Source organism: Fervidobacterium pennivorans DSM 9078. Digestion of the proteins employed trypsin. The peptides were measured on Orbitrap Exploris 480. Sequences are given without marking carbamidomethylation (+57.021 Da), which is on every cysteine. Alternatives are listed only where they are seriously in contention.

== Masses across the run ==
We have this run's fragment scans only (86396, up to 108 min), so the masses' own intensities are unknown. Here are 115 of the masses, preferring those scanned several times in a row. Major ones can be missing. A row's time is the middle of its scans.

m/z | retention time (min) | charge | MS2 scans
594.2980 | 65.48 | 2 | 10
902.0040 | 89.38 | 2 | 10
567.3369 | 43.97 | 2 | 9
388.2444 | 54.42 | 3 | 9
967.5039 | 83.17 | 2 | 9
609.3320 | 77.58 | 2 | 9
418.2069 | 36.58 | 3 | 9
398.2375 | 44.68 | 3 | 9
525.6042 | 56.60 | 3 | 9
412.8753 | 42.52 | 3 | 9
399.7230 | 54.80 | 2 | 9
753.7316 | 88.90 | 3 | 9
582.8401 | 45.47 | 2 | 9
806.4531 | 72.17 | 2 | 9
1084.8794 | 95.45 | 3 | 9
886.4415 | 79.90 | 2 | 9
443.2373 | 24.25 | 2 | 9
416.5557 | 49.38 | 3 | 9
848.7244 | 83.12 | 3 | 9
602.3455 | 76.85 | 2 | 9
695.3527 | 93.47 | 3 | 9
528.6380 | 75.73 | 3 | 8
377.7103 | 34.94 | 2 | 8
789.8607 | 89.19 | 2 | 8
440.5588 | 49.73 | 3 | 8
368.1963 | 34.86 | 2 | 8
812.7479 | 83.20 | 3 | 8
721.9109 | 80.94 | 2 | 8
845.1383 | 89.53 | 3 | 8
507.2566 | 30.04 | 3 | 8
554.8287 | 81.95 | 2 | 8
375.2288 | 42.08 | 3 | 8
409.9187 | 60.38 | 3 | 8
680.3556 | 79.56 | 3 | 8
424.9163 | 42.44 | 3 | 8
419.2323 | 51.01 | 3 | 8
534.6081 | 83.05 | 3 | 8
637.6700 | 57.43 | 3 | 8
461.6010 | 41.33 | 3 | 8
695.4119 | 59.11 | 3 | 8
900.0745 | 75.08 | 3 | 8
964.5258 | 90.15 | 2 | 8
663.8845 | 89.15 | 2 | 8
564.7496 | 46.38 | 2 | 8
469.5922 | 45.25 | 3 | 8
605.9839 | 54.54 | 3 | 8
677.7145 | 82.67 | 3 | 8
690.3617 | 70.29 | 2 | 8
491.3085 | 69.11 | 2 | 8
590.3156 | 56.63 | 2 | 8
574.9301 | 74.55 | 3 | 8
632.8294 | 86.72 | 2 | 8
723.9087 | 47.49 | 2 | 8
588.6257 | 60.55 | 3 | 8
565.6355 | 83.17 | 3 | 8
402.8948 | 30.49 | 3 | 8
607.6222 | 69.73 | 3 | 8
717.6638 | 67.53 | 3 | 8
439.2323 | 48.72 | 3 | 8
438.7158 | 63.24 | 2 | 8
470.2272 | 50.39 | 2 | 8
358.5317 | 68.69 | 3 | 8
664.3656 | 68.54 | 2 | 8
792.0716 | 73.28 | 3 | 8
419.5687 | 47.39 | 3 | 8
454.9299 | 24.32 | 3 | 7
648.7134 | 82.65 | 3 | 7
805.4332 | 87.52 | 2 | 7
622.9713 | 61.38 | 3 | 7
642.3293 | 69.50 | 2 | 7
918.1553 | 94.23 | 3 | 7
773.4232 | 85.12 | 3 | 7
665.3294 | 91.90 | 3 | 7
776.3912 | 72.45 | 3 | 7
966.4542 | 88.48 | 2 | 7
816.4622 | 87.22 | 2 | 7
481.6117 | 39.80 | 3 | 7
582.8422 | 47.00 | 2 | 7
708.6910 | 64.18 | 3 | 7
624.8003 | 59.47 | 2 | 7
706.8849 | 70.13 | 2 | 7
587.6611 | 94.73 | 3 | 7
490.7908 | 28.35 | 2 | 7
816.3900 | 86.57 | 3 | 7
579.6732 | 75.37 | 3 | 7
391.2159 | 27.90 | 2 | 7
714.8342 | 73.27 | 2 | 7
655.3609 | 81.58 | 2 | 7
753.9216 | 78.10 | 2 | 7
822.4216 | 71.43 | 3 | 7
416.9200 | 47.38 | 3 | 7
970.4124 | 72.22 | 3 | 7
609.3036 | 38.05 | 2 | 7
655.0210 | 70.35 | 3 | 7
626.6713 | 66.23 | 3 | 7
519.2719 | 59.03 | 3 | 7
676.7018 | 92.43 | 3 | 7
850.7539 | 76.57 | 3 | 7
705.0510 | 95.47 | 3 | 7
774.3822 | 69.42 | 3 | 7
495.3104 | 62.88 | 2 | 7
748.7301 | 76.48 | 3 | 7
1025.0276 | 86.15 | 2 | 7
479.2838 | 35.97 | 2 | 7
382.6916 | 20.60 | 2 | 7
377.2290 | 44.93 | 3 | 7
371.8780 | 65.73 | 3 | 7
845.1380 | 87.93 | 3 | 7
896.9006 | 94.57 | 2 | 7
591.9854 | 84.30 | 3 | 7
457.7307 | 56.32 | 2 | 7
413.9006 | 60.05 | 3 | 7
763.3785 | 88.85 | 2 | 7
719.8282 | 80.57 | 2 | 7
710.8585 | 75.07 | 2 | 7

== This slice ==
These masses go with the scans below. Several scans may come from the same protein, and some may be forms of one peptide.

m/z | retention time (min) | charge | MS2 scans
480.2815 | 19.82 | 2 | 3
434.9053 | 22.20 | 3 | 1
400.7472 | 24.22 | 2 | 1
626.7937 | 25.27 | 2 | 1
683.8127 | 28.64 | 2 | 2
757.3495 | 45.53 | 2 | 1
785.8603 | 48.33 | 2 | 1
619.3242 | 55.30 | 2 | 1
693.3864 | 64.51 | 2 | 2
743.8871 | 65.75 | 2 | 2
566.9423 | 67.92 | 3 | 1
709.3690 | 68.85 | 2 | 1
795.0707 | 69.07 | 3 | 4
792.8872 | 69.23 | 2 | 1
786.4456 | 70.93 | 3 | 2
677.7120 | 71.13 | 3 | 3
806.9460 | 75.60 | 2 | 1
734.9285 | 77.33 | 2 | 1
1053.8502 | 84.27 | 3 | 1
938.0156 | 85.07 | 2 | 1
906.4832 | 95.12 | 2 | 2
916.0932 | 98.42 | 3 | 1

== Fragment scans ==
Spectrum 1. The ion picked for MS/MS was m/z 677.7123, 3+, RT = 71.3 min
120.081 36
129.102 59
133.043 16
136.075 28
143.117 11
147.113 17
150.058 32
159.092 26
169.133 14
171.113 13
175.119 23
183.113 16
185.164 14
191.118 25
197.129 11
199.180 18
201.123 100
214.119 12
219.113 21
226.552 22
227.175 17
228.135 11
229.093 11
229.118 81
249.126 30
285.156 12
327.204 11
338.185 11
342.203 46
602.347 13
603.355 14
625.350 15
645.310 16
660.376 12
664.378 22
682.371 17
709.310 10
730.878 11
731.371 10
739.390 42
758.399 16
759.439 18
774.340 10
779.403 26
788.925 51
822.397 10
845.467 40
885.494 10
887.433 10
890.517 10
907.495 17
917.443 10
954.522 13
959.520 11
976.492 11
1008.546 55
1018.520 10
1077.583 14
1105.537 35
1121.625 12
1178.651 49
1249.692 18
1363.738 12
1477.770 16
Labelled peaks: a2 = 201.123, b2 = 229.118, y8 = 1008.546, y14 2+ = 788.925, y10 = 1178.651, b3 = 342.203, y13 2+ = 739.390, y15 2+ = 845.467, imm Y = 136.075, y6 = 779.403, y1 = 175.119, y5 = 664.378, internal-IL-CO = 199.180, y11 = 1249.692, y7 = 907.495, internal-IL = 227.175, y12 2+ = 682.371, y13 = 1477.770, y11 2+ = 625.350, internal-GI = 171.113, internal-VN = 214.119, y12 = 1363.738, y9 = 1121.625, internal-NL = 228.135, y17 2+ = 959.520, y13-NH3 2+ = 730.878, internal-LVN = 327.204, internal-NN = 229.093, internal-GI-CO = 143.117, y2 = 338.185
Putative peptide: IDILVNNAGITKDNLVYR
Certainty: 99%
From: Ketoreductase domain-containing protein (Ferpe_0886, H9UBV5)

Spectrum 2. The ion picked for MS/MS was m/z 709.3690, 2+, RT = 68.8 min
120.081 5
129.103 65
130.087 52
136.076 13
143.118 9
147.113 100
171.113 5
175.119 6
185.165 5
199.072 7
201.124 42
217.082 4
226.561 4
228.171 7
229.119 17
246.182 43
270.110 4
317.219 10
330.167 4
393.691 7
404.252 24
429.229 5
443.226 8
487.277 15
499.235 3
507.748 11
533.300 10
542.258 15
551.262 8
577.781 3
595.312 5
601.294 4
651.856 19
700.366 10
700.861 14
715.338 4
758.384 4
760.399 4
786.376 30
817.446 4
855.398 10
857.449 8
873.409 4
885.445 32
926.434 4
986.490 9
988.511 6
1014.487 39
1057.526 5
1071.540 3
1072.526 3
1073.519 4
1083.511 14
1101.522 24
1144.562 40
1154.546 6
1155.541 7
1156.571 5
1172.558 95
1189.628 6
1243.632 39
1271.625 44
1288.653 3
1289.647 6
Labelled peaks: y1 = 147.113, b11 = 1172.558, y1-H2O = 129.103, y1-NH3 = 130.087, b12 = 1271.625, y2 = 246.182, a2 = 201.124, a11 = 1144.562, b9 = 1014.487, a12 = 1243.632, b8 = 885.445, b7 = 786.376, b10 = 1101.522, y4 = 404.252, y12 2+ = 651.856, b2 = 229.119, y9 2+ = 487.277, b10-H2O 2+ = 542.258, precursor-NH3 2+ = 700.861, b10-H2O = 1083.511, b9 2+ = 507.748, y3 = 317.219, precursor-H2O 2+ = 700.366, y5 = 533.300, internal-AV-CO = 143.118, a9 = 986.490, b10 2+ = 551.262, a8 = 857.449, b8 2+ = 443.226, y2-H2O = 228.171, b7 2+ = 393.691, b11-NH3 = 1155.541, internal-TD-H2O = 199.072, y11 = 1189.628, b11-H2O = 1154.546, y11 2+ = 595.312, internal-AV = 171.113, a10 = 1073.519, b6 = 715.338, b5 = 601.294, a7 = 758.384, internal-TD = 217.082, y8 = 817.446, b3 = 330.167, b11-H2O 2+ = 577.781, y10-NH3 = 1071.540, b9-NH3 2+ = 499.235
Putative peptide: DITDRNAVESAVK
Certainty: 99%
From: Ketoreductase domain-containing protein (Ferpe_0886, H9UBV5)

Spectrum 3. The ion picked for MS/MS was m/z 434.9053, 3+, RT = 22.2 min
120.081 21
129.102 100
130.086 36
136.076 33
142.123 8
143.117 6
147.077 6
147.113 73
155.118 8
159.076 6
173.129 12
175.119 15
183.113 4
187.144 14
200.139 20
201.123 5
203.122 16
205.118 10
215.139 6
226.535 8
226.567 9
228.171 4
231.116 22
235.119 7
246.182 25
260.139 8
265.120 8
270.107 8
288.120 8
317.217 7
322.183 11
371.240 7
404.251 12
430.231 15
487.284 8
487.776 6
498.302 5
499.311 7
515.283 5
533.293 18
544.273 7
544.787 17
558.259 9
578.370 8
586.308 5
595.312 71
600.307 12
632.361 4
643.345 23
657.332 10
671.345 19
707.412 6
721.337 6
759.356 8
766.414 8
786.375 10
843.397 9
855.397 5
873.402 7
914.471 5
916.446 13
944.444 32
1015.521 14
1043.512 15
Compared with scan 2, the neutral mass is about 115.03 Da lighter. Recurring here: scan 2's y1, y2, y3, y4, y5 and y11 2+. Moved by the same mass: that scan's b3 to 215.139 (b2 here), b6 to 600.307 (b5 here), b7 to 671.345 (b6 here).
Labelled peaks: y1-H2O = 129.102, y1 = 147.113, y11 2+ = 595.312, y1-NH3 = 130.086, y2 = 246.182, b6 = 671.345, y5 = 533.293, y10 2+ = 544.787, a2 = 187.144, y4 = 404.251, b5 = 600.307, internal-ESA = 288.120, internal-ESA-H2O = 270.107, y3 = 317.217, b2 = 215.139, y11-H2O 2+ = 586.308, y5-H2O = 515.283, y2-H2O = 228.171, y6 = 632.361
Putative peptide: ITDRNAVESAVK
Certainty: 99%
From: Ketoreductase domain-containing protein (Ferpe_0886, H9UBV5)

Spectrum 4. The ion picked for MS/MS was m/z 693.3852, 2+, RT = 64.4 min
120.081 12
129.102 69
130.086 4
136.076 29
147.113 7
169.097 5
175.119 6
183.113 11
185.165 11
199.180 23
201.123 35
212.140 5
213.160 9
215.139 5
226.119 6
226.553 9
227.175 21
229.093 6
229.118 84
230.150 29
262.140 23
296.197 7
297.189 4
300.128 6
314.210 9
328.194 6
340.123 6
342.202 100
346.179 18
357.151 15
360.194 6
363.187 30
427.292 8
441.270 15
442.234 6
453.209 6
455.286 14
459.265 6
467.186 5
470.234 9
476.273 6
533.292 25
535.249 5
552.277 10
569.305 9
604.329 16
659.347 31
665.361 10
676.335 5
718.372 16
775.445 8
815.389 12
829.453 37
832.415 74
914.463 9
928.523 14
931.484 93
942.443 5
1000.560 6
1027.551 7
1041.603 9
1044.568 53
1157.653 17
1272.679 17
Compared with scan 1, this peptide measures about 645.36 Da lighter. The peaks in common include scan 1's b2 and b3. Shifted by that mass: that scan's y7 to 262.140 (y2 here), y8 to 363.187 (y3 here), y9 to 476.273 (y4 here), y10 to 533.292 (y5 here), y11 to 604.329 (y6 here).
Labelled peaks: b3 = 342.202, y9 = 931.484, b2 = 229.118, y8 = 832.415, y10 = 1044.568, a2 = 201.123, y3 = 363.187, internal-TK = 230.150, y5 = 533.292, y2 = 262.140, internal-IL-CO = 199.180, internal-IL = 227.175, y12 = 1272.679, y11 = 1157.653, y7 = 718.372, y6 = 604.329, internal-DILV = 441.270, internal-NNAG = 357.151, b4 = 455.286, y8-NH3 = 815.389, internal-LV-CO = 185.165, a3 = 314.210, internal-LV = 213.160, y9-NH3 = 914.463, a4 = 427.292, y10-NH3 = 1027.551, internal-NN = 229.093, internal-NNA = 300.128, y4 = 476.273, internal-TK-H2O = 212.140, internal-IT = 215.139
Putative peptide: IDILVNNAGITKD
Certainty: 99%
From: Ketoreductase domain-containing protein (Ferpe_0886, H9UBV5)

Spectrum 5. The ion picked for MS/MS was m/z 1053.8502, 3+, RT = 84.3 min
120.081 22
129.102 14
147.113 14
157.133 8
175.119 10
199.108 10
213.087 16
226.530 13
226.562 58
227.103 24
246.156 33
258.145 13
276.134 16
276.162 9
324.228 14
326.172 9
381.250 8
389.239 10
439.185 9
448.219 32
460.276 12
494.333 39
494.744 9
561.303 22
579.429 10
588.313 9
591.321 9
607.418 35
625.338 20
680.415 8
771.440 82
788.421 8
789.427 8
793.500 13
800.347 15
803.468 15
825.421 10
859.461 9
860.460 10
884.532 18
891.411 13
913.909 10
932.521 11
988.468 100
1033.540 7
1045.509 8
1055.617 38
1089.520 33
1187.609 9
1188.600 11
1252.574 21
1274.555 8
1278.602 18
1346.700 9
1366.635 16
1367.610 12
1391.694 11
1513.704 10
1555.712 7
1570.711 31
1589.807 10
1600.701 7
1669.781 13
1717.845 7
Labelled peaks: y9 = 988.468, y2 = 246.156, y10 = 1089.520, y14 = 1570.711, imm F = 120.081, y11 = 1252.574, b11 = 1278.602, y12 = 1366.635, b7 = 803.468, y8 = 891.411, y15 = 1669.781, b12 = 1391.694, b8 = 932.521, y13 = 1513.704, b14 = 1589.807, y1 = 175.119, y5 = 588.313, y9 2+ = 494.744, a2 = 157.133
Putative peptide: AITKEFIEEGCIVVGFNYTPSSENIDAR
Certainty: 99%
From: Ketoreductase domain-containing protein (Ferpe_0886, H9UBV5)

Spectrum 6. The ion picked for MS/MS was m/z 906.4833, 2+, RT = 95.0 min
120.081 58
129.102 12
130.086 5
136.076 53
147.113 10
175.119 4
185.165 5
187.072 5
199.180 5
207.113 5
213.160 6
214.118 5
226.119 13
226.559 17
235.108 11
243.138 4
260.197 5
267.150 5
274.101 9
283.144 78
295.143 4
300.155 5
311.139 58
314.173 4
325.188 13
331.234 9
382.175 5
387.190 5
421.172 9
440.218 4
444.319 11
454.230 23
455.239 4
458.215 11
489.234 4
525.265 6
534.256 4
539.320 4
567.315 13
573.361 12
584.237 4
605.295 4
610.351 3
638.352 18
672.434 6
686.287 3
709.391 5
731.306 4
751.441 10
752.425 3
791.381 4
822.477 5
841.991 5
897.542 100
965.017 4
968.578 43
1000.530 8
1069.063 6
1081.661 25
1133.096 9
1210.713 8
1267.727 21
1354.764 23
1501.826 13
Labelled peaks: y8 = 897.542, a2 = 283.144, imm F = 120.081, b2 = 311.139, imm Y = 136.076, y9 = 968.578, y10 = 1081.661, y13 = 1354.764, internal-PQVE = 454.230, y12 = 1267.727, internal-PQVEIA = 638.352, internal-PQV = 325.188, internal-PQVEI = 567.315, internal-PQ = 226.119, y14 = 1501.826, y5 = 573.361, y1-H2O = 129.102, internal-FS = 235.108, y4 = 444.319, y1 = 147.113, y3 = 331.234, internal-FSGE = 421.172, y11 = 1210.713, y6 = 672.434, y2 = 260.197, internal-FFS = 382.175, internal-FF-CO = 267.150, internal-FS-CO = 207.113, internal-SGEL = 387.190, internal-GE = 187.072, y1-NH3 = 130.086, internal-GEL = 300.155, internal-FF = 295.143, b6 = 731.306, internal-ELA = 314.173
Putative peptide: YFFSGELAPQVEIALK
Certainty: 99%
From: Probable peptidoglycan glycosyltransferase FtsW (Ferpe_1895, H9UEK1)

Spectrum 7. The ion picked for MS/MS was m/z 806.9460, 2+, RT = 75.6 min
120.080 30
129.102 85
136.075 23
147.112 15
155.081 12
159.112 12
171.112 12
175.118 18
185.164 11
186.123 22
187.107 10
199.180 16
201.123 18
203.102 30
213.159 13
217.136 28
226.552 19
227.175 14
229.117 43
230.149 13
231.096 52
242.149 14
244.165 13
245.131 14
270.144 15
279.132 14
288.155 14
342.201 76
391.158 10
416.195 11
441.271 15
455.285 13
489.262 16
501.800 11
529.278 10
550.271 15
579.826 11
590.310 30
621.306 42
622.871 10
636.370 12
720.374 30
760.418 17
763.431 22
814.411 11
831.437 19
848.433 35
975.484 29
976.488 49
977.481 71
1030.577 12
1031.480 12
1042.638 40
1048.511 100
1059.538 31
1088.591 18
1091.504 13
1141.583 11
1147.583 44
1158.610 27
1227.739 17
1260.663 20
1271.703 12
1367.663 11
Against scan 4, this peptide measures about 227.12 Da heavier. The peaks in common include that scan's b2, b3 and b4. Shifted by that mass: scan 4's y2 to 489.262 (y4 here), y3 to 590.310 (y5 here), y5 to 760.418 (y7 here), y8 to 1059.538 (y10 here), y9 to 1158.610 (y11 here).
Labelled peaks: b3 = 342.201, b2 = 229.117, y10 = 1059.538, y5 = 590.310, y11 = 1158.610, a2 = 201.123, y7 = 760.418, y4 = 489.262, b4 = 455.285, y12 = 1271.703, y11-NH3 = 1141.583
Putative peptide: IDILVNNAGITKDNL
Certainty: 99%
From: Ketoreductase domain-containing protein (Ferpe_0886, H9UBV5)

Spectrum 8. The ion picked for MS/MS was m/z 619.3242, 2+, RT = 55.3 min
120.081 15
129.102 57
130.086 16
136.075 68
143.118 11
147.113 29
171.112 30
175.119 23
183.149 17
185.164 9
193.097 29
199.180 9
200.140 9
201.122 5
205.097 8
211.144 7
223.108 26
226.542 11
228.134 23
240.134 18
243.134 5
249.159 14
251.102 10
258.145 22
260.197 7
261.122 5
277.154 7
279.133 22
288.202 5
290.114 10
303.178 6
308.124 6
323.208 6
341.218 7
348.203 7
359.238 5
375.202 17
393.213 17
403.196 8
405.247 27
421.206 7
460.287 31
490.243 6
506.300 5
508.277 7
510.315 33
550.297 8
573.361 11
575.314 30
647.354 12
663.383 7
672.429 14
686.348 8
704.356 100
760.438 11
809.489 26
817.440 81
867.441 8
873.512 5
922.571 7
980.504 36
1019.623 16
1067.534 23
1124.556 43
Labelled peaks: y6 = 704.356, y7 = 817.440, imm Y = 136.075, y10 = 1124.556, y8 = 980.504, y4 = 460.287, b2 = 171.112, y5 = 575.314, internal-SY-CO = 223.108, y9 = 1067.534, y1 = 175.119, b3 = 258.145, b3-H2O = 240.134, a4 = 393.213, internal-YI-CO = 249.159, a2 = 143.118, internal-GSY-H2O = 290.114, internal-SY = 251.102, y6-H2O = 686.348, b4-H2O = 403.196, b4 = 421.206, internal-YI = 277.154, internal-GSY = 308.124, y3 = 359.238, internal-IE = 243.134, y2 = 288.202
Putative peptide: LGSYIEDTALR
Certainty: 99%
From: Probable peptidoglycan glycosyltransferase FtsW (Ferpe_1895, H9UEK1)

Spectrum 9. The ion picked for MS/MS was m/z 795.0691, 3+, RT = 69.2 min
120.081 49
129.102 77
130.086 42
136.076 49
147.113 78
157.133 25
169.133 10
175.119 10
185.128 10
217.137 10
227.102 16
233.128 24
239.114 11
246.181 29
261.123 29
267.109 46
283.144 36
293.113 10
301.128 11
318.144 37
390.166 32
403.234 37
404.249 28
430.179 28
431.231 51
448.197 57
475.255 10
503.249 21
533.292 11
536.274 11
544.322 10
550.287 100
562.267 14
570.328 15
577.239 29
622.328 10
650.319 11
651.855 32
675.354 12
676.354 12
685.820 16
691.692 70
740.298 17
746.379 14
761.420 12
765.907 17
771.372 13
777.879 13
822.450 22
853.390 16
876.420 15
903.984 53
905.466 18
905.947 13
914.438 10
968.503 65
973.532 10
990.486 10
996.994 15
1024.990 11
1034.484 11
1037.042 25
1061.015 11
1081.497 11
Relative to scan 2, this peptide measures about 965.46 Da heavier. Shared peaks include that scan's y1, y2, y4, y5 and y12 2+. Shifted by that mass, divided by the ion's charge: that scan's b7 2+ to 876.420 (b14 2+ here), b9 2+ to 990.486 (b16 2+ here).
Labelled peaks: y1 = 147.113, y1-H2O = 129.102, y18 3+ = 691.692, y17 2+ = 968.503, b3 = 448.197, y16 2+ = 903.984, imm Y = 136.076, imm F = 120.081, internal-HE = 267.109, y1-NH3 = 130.086, a2 = 283.144, y12 2+ = 651.855, y2 = 246.181, b4 = 577.239, y4 = 404.249, y18 2+ = 1037.042, y15 2+ = 822.450, y14 2+ = 765.907, b5 = 740.298, b6 = 853.390, b14 2+ = 876.420, b17-H2O 2+ = 1024.990, y10-NH3 2+ = 536.274, internal-YH = 301.128, internal-HE-CO = 239.114, b8 = 1081.497, y5 = 533.292, b16 2+ = 990.486, internal-EY = 293.113, y9 = 973.532
Putative peptide: FYHEYILDITDRNAVESAVK
Certainty: 99%
From: Ketoreductase domain-containing protein (Ferpe_0886, H9UBV5)

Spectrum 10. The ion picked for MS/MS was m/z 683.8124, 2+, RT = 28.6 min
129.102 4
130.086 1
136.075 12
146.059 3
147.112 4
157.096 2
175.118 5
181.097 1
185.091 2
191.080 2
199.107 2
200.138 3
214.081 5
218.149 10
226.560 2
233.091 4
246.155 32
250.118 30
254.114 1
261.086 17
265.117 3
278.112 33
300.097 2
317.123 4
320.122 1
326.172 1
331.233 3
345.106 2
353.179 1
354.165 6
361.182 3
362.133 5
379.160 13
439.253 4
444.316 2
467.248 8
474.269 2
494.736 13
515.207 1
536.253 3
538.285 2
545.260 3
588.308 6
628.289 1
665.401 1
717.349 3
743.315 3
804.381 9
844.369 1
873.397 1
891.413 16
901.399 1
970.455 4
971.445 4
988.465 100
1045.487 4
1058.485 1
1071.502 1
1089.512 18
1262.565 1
Compared with scan 5, the neutral mass is about 1792.92 Da lighter. Recurring here: that scan's y1, y2, y5, y8, y9, y9 2+ and y10.
Labelled peaks: y9 = 988.465, b2 = 278.112, y2 = 246.155, a2 = 250.118, y10 = 1089.512, b2-NH3 = 261.086, y8 = 891.413, b3 = 379.160, y9 2+ = 494.736, imm Y = 136.075, y7 = 804.381, y5 = 588.308, b3-NH3 = 362.133, y1 = 175.118, y9-NH3 = 971.445, y9-H2O = 970.455, y6 = 717.349, y10-H2O 2+ = 536.253, internal-YT = 265.117, y10 2+ = 545.260, y3 = 361.182, internal-PS = 185.091, internal-PS-CO = 157.096, internal-TP = 199.107, y4 = 474.269, y10-H2O = 1071.502, internal-TP-H2O = 181.097, y8-H2O = 873.397, internal-PSSEN = 515.207, internal-PSSENI = 628.289
Putative peptide: NYTPSSENIDAR
Certainty: 99%
From: Ketoreductase domain-containing protein (Ferpe_0886, H9UBV5)

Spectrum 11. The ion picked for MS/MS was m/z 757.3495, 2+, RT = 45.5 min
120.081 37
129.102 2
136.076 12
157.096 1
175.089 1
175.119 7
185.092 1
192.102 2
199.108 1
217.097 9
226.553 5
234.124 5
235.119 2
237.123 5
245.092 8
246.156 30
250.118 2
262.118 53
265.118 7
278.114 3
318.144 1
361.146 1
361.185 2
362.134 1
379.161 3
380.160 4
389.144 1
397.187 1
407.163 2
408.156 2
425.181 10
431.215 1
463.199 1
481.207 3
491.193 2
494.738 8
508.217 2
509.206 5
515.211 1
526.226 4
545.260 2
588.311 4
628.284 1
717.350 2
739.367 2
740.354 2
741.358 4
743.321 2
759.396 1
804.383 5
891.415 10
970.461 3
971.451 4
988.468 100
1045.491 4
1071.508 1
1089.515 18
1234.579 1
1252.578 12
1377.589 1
Against scan 10, the neutral mass is about 147.07 Da heavier. Shared peaks include that scan's y5, y6, y7, y8, y9, y9 2+, y10 and y10 2+. Shifted by that mass: that scan's b2 to 425.181 (b3 here), b3 to 526.226 (b4 here).
Labelled peaks: y9 = 988.468, b2 = 262.118, imm F = 120.081, y2 = 246.156, y10 = 1089.515, imm Y = 136.076, y11 = 1252.578, b3 = 425.181, y8 = 891.415, y9 2+ = 494.738, b2-NH3 = 245.092, internal-YT = 265.118, y1 = 175.119, y7 = 804.383, a2 = 234.124, internal-YT-CO = 237.123, b4-NH3 = 509.206, y5 = 588.311, b4 = 526.226, internal-NY = 278.114, y9-H2O = 970.461, internal-NYT = 379.161, internal-NY-CO = 250.118, y6 = 717.350, b4-H2O = 508.217, b3-NH3 = 408.156, y10 2+ = 545.260, y3 = 361.185, internal-PS = 185.092, y10-H2O = 1071.508, y11-H2O = 1234.579, internal-PS-CO = 157.096, internal-TP = 199.108, internal-PSSEN = 515.211, a3 = 397.187
Putative peptide: FNYTPSSENIDAR
Certainty: 99%
From: Ketoreductase domain-containing protein (Ferpe_0886, H9UBV5)

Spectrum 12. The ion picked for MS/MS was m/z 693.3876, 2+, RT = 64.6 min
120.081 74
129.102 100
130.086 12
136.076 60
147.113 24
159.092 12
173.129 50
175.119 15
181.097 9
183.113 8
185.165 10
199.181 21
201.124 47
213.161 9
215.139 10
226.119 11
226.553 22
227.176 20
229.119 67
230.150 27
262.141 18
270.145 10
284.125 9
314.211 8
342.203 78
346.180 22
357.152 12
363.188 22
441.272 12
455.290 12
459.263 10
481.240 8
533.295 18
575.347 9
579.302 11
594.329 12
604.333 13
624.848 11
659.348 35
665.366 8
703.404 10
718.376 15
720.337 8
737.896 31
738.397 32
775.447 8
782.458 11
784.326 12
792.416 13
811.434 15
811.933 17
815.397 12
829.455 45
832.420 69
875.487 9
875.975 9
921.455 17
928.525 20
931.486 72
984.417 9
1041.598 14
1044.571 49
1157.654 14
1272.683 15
The same precursor as scan 4 and at about the same time. Shared peaks include that scan's y5, y6, y7, y8, y9, y10, y11 and y12.
Labelled peaks: b3 = 342.203, y9 = 931.486, y8 = 832.420, b2 = 229.119, y10 = 1044.571, a2 = 201.124, y3 = 363.188, y2 = 262.141, y5 = 533.295, y12 = 1272.683, y7 = 718.376, y11 = 1157.654, y6 = 604.333, b4 = 455.290, internal-DILV = 441.272, internal-NNAG = 357.152, y8-NH3 = 815.397, a3 = 314.211
Putative peptide: IDILVNNAGITKD
Certainty: 99%
From: Ketoreductase domain-containing protein (Ferpe_0886, H9UBV5)

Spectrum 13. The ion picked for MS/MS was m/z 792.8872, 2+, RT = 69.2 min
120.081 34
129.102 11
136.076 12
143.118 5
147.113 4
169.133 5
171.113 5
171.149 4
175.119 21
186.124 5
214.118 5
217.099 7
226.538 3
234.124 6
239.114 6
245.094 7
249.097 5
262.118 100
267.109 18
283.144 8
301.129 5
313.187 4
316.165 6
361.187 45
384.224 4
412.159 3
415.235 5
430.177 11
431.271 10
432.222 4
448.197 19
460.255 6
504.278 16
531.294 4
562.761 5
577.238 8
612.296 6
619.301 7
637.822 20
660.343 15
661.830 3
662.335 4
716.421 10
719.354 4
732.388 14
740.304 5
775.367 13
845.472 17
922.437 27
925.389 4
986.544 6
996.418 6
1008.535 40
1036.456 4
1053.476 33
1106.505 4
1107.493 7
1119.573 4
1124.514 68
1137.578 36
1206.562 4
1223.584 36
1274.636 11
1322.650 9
Against scan 9, the neutral mass is about 798.43 Da lighter. The peaks in common include scan 9's b3, b4 and b5. Shifted by that mass, divided by the ion's charge: that scan's y18 2+ to 637.822 (y10 2+ here).
Labelled peaks: y8 = 1008.535, y9 = 1137.578, imm F = 120.081, y1 = 175.119, y10 2+ = 637.822, b3 = 448.197, y7 = 845.472, y4 = 504.278, y6 = 732.388, imm Y = 136.076, y10 = 1274.636, b4 = 577.238, a2 = 283.144, y5 = 619.301, b5 = 740.304, y9-H2O = 1119.573, y11 2+ = 719.354
Putative peptide: FYHEYILDITDR
Certainty: 99%
From: Ketoreductase domain-containing protein (Ferpe_0886, H9UBV5)
Likely also present: FNVVAMFDNDRQK (2+), giving y1 = 147.113, b2 = 262.118, b3 = 361.187, y3 = 431.271, b4 = 460.255, b5 = 531.294, y5 = 660.343, b6 = 662.335, y6 = 775.367, y7 = 922.437, y8 = 1053.476, y9 = 1124.514, y10 = 1223.584, y11 = 1322.650

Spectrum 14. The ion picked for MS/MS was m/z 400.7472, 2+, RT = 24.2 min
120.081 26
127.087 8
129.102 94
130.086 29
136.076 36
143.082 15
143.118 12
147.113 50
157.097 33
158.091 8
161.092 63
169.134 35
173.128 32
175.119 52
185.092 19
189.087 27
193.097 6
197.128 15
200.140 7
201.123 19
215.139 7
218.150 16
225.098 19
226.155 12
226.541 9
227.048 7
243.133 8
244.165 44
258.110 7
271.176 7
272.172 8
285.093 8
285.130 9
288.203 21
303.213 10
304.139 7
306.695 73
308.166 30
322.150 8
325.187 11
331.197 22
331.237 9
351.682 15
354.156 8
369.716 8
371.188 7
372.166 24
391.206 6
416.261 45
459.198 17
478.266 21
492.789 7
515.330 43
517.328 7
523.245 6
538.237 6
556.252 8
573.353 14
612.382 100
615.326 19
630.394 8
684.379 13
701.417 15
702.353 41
Labelled peaks: y1-H2O = 129.102, y1 = 147.113, y1-NH3 = 130.086, y2-NH3 = 201.123, y2 = 218.150, y5 = 573.353, y3 = 331.237, a2 = 200.140
Putative peptide: NIIELAK
Certainty: 60%
Other candidates: another sequence or form (prob. 40%)
From: ABC-type metal ion transport system, periplasmic component/surface adhesin (Ferpe_1190, H9UCP0), if the peptide is right

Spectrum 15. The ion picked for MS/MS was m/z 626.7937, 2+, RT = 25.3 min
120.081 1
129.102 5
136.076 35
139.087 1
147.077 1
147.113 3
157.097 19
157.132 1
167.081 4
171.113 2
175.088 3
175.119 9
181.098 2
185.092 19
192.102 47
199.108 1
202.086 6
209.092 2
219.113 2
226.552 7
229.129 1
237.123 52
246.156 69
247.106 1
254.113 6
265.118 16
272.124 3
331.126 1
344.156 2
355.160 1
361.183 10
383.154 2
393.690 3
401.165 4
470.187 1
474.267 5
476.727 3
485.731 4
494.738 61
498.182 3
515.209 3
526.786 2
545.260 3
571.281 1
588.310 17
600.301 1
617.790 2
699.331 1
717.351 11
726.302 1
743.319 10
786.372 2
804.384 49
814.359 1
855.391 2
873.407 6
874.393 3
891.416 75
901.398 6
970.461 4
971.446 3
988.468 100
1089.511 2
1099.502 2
Against scan 10, the neutral mass is about 114.04 Da lighter. Recurring here: scan 10's y5, y6, y7, y8, y9, y9 2+, y10 and y10 2+. Moved by the same mass: scan 10's b3 to 265.118 (b2 here).
Labelled peaks: y9 = 988.468, y8 = 891.416, y2 = 246.156, y9 2+ = 494.738, a2 = 237.123, y7 = 804.384, imm Y = 136.076, internal-PS = 185.092, internal-PS-CO = 157.097, y5 = 588.310, b2 = 265.118, y6 = 717.351, y3 = 361.183, y1 = 175.119, y8-H2O = 873.407, internal-PSS-H2O = 254.113, y4 = 474.267, internal-PSSE = 401.165, internal-PS-H2O = 167.081, y9-H2O = 970.461, y9-H2O 2+ = 485.731, y9-NH3 = 971.446, internal-PSSEN = 515.209, b8-H2O = 874.393, y7-H2O 2+ = 393.690, internal-PSS = 272.124, y10 2+ = 545.260, y7-H2O = 786.372, internal-TP-H2O = 181.098, precursor-H2O 2+ = 617.790, internal-TP-CO = 171.113, y10 = 1089.511, internal-TP = 199.108, y2-NH3 = 229.129, y5-NH3 = 571.281, internal-SEN = 331.126, b2-H2O = 247.106
Putative peptide: YTPSSENIDAR
Certainty: 99%
From: Ketoreductase domain-containing protein (Ferpe_0886, H9UBV5)

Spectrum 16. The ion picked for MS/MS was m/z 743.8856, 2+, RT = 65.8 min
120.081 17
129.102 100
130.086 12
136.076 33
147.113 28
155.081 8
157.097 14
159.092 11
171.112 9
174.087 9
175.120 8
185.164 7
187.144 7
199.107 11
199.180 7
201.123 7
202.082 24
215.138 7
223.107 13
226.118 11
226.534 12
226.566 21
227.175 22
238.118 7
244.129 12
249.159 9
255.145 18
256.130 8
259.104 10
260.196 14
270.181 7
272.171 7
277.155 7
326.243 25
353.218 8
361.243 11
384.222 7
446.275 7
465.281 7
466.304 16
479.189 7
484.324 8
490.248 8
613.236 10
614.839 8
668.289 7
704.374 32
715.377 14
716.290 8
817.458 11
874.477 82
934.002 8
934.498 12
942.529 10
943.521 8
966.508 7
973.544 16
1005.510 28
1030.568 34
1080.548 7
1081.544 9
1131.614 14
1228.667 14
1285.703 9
Labelled peaks: y1-H2O = 129.102, y8 = 874.477, y10 = 1030.568, y6 = 704.374, y1 = 147.113, b2 = 202.082, y9 = 973.544, y2 = 260.196, y11 = 1131.614, y12 = 1228.667, y1-NH3 = 130.086, y7 = 817.458, imm W = 159.092, b3 = 259.104, a2 = 174.087, y12 2+ = 614.839, internal-GPT = 256.130, internal-VGI = 270.181, internal-GPT-H2O = 238.118, y3 = 446.275
Putative peptide: NSGPTGVGIGNSWLK
Certainty: 99%
From: Probable peptidoglycan glycosyltransferase FtsW (Ferpe_1895, H9UEK1)

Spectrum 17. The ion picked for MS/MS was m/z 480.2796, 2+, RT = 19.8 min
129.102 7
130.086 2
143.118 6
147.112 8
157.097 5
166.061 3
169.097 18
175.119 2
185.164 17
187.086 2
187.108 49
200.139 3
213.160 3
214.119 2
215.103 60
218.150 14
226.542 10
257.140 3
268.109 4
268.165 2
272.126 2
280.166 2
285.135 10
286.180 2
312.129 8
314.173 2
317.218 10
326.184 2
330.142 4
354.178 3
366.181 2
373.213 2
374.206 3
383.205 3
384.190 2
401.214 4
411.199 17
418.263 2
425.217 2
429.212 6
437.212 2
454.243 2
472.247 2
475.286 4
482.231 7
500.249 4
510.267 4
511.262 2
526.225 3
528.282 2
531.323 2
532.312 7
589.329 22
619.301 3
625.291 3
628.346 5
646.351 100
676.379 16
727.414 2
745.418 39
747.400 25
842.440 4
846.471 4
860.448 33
Labelled peaks: y8 = 646.351, y2-NH3 = 187.108, y9 = 747.400, y7 = 589.329, a2 = 185.164, y3 = 317.218, y1 = 147.112, y1-H2O = 129.102, y8-H2O = 628.346, y10 = 846.471, b2 = 213.160, y9 2+ = 374.206, y1-NH3 = 130.086
Putative peptide: IVTGASGGIGK
Certainty: 99%
From: Ketoreductase domain-containing protein (Ferpe_0886, H9UBV5)

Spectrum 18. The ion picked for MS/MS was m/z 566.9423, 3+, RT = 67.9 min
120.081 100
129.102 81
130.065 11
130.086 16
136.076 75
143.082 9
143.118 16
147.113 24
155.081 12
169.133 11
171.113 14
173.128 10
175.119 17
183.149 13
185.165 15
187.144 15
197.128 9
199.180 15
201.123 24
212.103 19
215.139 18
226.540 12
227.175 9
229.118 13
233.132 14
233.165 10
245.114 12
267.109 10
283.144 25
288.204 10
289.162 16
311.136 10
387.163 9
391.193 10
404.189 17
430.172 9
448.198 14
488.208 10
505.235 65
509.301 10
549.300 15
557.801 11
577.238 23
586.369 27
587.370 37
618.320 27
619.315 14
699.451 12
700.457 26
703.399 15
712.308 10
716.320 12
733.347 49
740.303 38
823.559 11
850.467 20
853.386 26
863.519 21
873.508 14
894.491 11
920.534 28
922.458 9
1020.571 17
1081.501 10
Against scan 13, the neutral mass is about 114.05 Da heavier. The peaks in common include that scan's b3, b4 and b5. Shifted by that mass: scan 13's y1 to 289.162 (y2 here), y4 to 618.320 (y5 here), y5 to 733.347 (y6 here).
Labelled peaks: imm F = 120.081, imm Y = 136.076, y4 = 505.235, y6 = 733.347, b5 = 740.303, y5 = 618.320, b6 = 853.386, a2 = 283.144, internal-LD-CO = 201.123, b4 = 577.238, internal-IT = 215.139, y3 = 404.189, y2 = 289.162, internal-IT-CO = 187.144, internal-IL-CO = 199.180, b3 = 448.198, internal-LD = 229.118, y6-NH3 = 716.320, internal-HE = 267.109, y4-NH3 = 488.208, b8 = 1081.501, b2 = 311.136, a5 = 712.308, internal-IT-H2O = 197.128, internal-YHE = 430.172, y3-NH3 = 387.163, internal-IL = 227.175
Putative peptide: FYHEYILDITDRN
Certainty: 99%
From: Ketoreductase domain-containing protein (Ferpe_0886, H9UBV5)

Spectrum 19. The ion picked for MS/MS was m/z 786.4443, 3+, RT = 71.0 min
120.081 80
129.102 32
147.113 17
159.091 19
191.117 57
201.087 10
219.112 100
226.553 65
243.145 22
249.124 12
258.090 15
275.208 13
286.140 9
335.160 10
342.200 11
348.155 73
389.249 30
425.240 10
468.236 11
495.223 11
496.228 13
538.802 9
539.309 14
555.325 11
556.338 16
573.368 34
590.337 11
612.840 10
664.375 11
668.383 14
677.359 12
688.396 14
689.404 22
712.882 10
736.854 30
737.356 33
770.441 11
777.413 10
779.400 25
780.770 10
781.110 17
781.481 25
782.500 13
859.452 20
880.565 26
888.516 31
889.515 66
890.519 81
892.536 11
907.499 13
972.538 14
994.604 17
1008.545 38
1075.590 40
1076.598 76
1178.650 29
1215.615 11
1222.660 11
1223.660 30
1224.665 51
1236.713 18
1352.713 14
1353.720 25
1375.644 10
Compared with scan 1, the neutral mass is about 326.20 Da heavier. Recurring here: scan 1's y5, y6, y7, y8 and y10. Moved by the same mass: scan 1's b2 to 555.325 (b5 here).
Labelled peaks: y8 = 1008.545, y10 = 1178.650, b8 = 880.565, b7 = 781.481, y6 = 779.400, b12 = 1236.713, b9 = 994.604, precursor-NH3 3+ isotope = 781.110, y7 = 907.499, b11 2+ = 590.337, y5 = 664.375, b5 = 555.325, precursor-NH3 3+ = 780.770
Putative peptide: LGRIDILVNNAGITKDNLVYR
Certainty: 90%
From: Ketoreductase domain-containing protein (Ferpe_0886, H9UBV5)
Likely also present: VPCNEIADELGNLK (2+), giving y1 = 147.113, y8 = 859.452, y9 = 972.538, y11 = 1215.615, y12 = 1375.644

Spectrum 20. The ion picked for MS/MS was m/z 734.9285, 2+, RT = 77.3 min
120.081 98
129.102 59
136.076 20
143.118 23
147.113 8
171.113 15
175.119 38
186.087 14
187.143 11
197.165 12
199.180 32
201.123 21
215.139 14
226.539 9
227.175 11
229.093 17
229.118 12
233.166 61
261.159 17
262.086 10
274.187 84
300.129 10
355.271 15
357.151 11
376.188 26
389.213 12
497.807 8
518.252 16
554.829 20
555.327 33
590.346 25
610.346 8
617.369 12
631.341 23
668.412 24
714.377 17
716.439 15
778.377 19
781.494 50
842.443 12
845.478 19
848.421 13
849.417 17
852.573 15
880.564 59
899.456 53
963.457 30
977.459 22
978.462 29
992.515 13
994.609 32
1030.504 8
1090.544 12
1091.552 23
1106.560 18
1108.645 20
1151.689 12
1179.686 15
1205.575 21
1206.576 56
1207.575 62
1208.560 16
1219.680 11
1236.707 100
Compared with scan 19, the neutral mass is about 888.47 Da lighter. Recurring here: scan 19's b5, b7, b8, b9, b11 2+ and b12.
Labelled peaks: b12 = 1236.707, b8 = 880.564, b7 = 781.494, b5 = 555.327, b9 = 994.609, b11 2+ = 590.346, b6 = 668.412, a2 = 143.118, b10 2+ = 554.829, b10 = 1108.645, b11 = 1179.686, b2 = 171.113, a8 = 852.573, y2-H2O = 215.139, a11 = 1151.689, internal-NNAG = 357.151, b12-NH3 = 1219.680, internal-NNA = 300.129, b9 2+ = 497.807, b12-NH3 2+ = 610.346
Putative peptide: LGRIDILVNNAGIT
Certainty: 99%
From: Ketoreductase domain-containing protein (Ferpe_0886, H9UBV5)

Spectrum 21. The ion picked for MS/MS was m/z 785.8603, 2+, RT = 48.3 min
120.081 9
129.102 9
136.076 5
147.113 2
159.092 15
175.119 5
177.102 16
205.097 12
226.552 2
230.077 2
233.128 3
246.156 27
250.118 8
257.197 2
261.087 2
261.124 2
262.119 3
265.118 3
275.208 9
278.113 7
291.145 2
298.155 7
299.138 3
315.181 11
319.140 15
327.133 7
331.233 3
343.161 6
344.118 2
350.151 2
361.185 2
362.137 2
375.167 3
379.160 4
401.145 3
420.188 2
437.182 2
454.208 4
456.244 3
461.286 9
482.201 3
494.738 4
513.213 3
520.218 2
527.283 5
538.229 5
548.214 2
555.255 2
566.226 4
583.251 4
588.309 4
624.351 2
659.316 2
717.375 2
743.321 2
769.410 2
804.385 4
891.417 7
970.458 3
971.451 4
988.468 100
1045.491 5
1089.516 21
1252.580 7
Compared with scan 11, this peptide measures about 57.02 Da heavier. Shared peaks include that scan's y3, y5, y7, y8, y9, y9 2+, y10 and y11. Moved by the same mass: scan 11's b2 to 319.140 (b3 here), b3 to 482.201 (b4 here), b4 to 583.251 (b5 here).
Labelled peaks: y9 = 988.468, y2 = 246.156, y10 = 1089.516, a2 = 177.102, b3 = 319.140, b2 = 205.097, imm F = 120.081, internal-NY-CO = 250.118, y11 = 1252.580, internal-NY = 278.113, y8 = 891.417, internal-NID = 343.161, imm Y = 136.076, y1 = 175.119, y9-NH3 = 971.451, b5 = 583.251, y9 2+ = 494.738, internal-NYT = 379.160, y7 = 804.385, y5 = 588.309, a4 = 454.208, b5-NH3 = 566.226, internal-FN = 262.119, y9-H2O = 970.458, internal-YT = 265.118, b4 = 482.201, y3 = 361.185, a3 = 291.145, a5 = 555.255
Putative peptide: GFNYTPSSENIDAR
Certainty: 99%
From: Ketoreductase domain-containing protein (Ferpe_0886, H9UBV5)

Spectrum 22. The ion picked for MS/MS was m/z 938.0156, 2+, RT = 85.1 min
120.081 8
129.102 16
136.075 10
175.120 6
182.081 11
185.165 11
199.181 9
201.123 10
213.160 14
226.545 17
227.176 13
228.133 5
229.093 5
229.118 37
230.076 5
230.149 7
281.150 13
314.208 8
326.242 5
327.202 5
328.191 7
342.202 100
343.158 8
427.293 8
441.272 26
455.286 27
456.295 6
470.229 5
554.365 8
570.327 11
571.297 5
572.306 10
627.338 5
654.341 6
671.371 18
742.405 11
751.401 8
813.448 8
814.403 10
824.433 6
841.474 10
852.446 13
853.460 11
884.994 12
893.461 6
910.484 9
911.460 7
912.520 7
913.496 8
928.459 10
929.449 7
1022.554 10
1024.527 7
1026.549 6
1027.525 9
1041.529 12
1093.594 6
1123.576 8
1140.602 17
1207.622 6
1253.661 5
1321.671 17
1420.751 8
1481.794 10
Relative to scan 1, this peptide measures about 156.10 Da lighter. Recurring here: that scan's b2 and b3. Moved by the same mass: scan 1's y2 to 182.081 (y1 here), y7 to 751.401 (y6 here), y8 to 852.446 (y7 here), y10 to 1022.554 (y9 here), y11 to 1093.594 (y10 here).
Labelled peaks: b3 = 342.202, b2 = 229.118, b4 = 455.286, internal-DILV = 441.272, y12 = 1321.671, internal-LV = 213.160, internal-IL = 227.176, y7 = 852.446, y2 = 281.150, internal-LV-CO = 185.165, y1 = 182.081, a2 = 201.123, y9 = 1022.554, imm Y = 136.075, b14 = 1481.794, b9 = 910.484, internal-IL-CO = 199.181, y6 = 751.401, y13 = 1420.751, a4 = 427.293, a3 = 314.208, internal-TK = 230.149, y11 = 1207.622, y10 = 1093.594, b9-NH3 = 893.461, internal-ILV = 326.242, internal-NL = 228.133, internal-DN = 230.076, internal-LVN = 327.202, internal-NN = 229.093
Putative peptide: IDILVNNAGITKDNLVY
Certainty: 99%
From: Ketoreductase domain-containing protein (Ferpe_0886, H9UBV5)

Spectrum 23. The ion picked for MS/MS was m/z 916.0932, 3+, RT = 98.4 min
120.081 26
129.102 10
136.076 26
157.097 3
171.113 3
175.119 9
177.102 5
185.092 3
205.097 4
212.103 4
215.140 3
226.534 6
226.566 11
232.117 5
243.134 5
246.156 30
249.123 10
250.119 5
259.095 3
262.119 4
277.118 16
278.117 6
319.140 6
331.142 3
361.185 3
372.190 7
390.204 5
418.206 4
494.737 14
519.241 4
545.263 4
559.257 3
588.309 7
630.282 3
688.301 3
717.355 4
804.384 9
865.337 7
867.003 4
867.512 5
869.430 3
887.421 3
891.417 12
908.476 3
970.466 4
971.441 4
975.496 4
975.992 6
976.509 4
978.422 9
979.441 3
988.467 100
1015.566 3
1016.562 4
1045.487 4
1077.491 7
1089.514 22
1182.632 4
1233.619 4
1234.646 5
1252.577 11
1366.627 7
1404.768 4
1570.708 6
Against scan 5, this peptide measures about 413.27 Da lighter. Shared peaks include scan 5's y5, y8, y9, y9 2+, y10, y11, y12 and y14. Moved by the same mass: scan 5's b7 to 390.204 (b3 here), b8 to 519.241 (b4 here), b11 to 865.337 (b7 here), b12 to 978.422 (b8 here).
Labelled peaks: y9 = 988.467, y2 = 246.156, imm Y = 136.076, imm F = 120.081, y10 = 1089.514, b2 = 277.118, y9 2+ = 494.737, y8 = 891.417, y11 = 1252.577, internal-VG-CO = 129.102, a2 = 249.123, b8 = 978.422, y1 = 175.119, y7 = 804.384, y12 = 1366.627, y5 = 588.309, b7 = 865.337, b9 = 1077.491, b3-H2O = 372.190, internal-GFN = 319.140, y14 = 1570.708, internal-GF-CO = 177.102, b3 = 390.204, internal-IE = 243.134, b4 = 519.241, y9-NH3 = 971.441, y9-H2O = 970.466, y6 = 717.355, y10 2+ = 545.263, internal-VGFN = 418.206, internal-GF = 205.097, internal-FN = 262.119, y3 = 361.185, internal-PS = 185.092, internal-VG = 157.097, internal-IE-CO = 215.140, internal-GCI = 331.142, b5-H2O = 630.282
Putative peptide: EFIEEGCIVVGFNYTPSSENIDAR
Certainty: 99%
From: Ketoreductase domain-containing protein (Ferpe_0886, H9UBV5)

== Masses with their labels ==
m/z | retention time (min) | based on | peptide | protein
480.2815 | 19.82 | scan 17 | IVTGASGGIGK | Ketoreductase domain-containing protein (H9UBV5)
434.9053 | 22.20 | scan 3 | ITDRNAVESAVK | Ketoreductase domain-containing protein (H9UBV5)
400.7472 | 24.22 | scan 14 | NIIELAK (uncertain) | ABC-type metal ion transport system, periplasmic component/surface adhesin (H9UCP0), if the peptide is right
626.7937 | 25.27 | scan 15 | YTPSSENIDAR | Ketoreductase domain-containing protein (H9UBV5)
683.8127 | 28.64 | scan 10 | NYTPSSENIDAR | Ketoreductase domain-containing protein (H9UBV5)
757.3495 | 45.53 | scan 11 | FNYTPSSENIDAR | Ketoreductase domain-containing protein (H9UBV5)
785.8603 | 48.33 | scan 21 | GFNYTPSSENIDAR | Ketoreductase domain-containing protein (H9UBV5)
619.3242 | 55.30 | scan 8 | LGSYIEDTALR | Probable peptidoglycan glycosyltransferase FtsW (H9UEK1)
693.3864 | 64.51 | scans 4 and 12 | IDILVNNAGITKD | Ketoreductase domain-containing protein (H9UBV5)
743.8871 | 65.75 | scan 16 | NSGPTGVGIGNSWLK | Probable peptidoglycan glycosyltransferase FtsW (H9UEK1)
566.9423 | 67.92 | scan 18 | FYHEYILDITDRN | Ketoreductase domain-containing protein (H9UBV5)
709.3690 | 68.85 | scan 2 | DITDRNAVESAVK | Ketoreductase domain-containing protein (H9UBV5)
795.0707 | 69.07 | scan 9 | FYHEYILDITDRNAVESAVK | Ketoreductase domain-containing protein (H9UBV5)
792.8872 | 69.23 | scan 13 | FYHEYILDITDR | Ketoreductase domain-containing protein (H9UBV5)
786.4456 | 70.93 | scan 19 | LGRIDILVNNAGITKDNLVYR | Ketoreductase domain-containing protein (H9UBV5)
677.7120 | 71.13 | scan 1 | IDILVNNAGITKDNLVYR | Ketoreductase domain-containing protein (H9UBV5)
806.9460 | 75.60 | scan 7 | IDILVNNAGITKDNL | Ketoreductase domain-containing protein (H9UBV5)
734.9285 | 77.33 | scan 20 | LGRIDILVNNAGIT | Ketoreductase domain-containing protein (H9UBV5)
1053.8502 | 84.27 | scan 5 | AITKEFIEEGCIVVGFNYTPSSENIDAR | Ketoreductase domain-containing protein (H9UBV5)
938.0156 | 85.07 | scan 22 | IDILVNNAGITKDNLVY | Ketoreductase domain-containing protein (H9UBV5)
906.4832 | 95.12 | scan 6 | YFFSGELAPQVEIALK | Probable peptidoglycan glycosyltransferase FtsW (H9UEK1)
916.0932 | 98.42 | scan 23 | EFIEEGCIVVGFNYTPSSENIDAR | Ketoreductase domain-containing protein (H9UBV5)

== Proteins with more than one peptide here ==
- Scans 1, 2, 3, 4, 5, 7, 9, 10, 11, 12, 13, 15, 17, 18, 19, 20, 21, 22 and 23: 18 peptides of Ketoreductase domain-containing protein (Ferpe_0886, H9UBV5). These scans cover residues 10-68 and 74-94 of its 238 residues.
- Scans 6, 8 and 16: 3 peptides of Probable peptidoglycan glycosyltransferase FtsW (Ferpe_1895, H9UEK1). These scans cover residues 210-225, 229-243 and 284-294 of its 371 residues.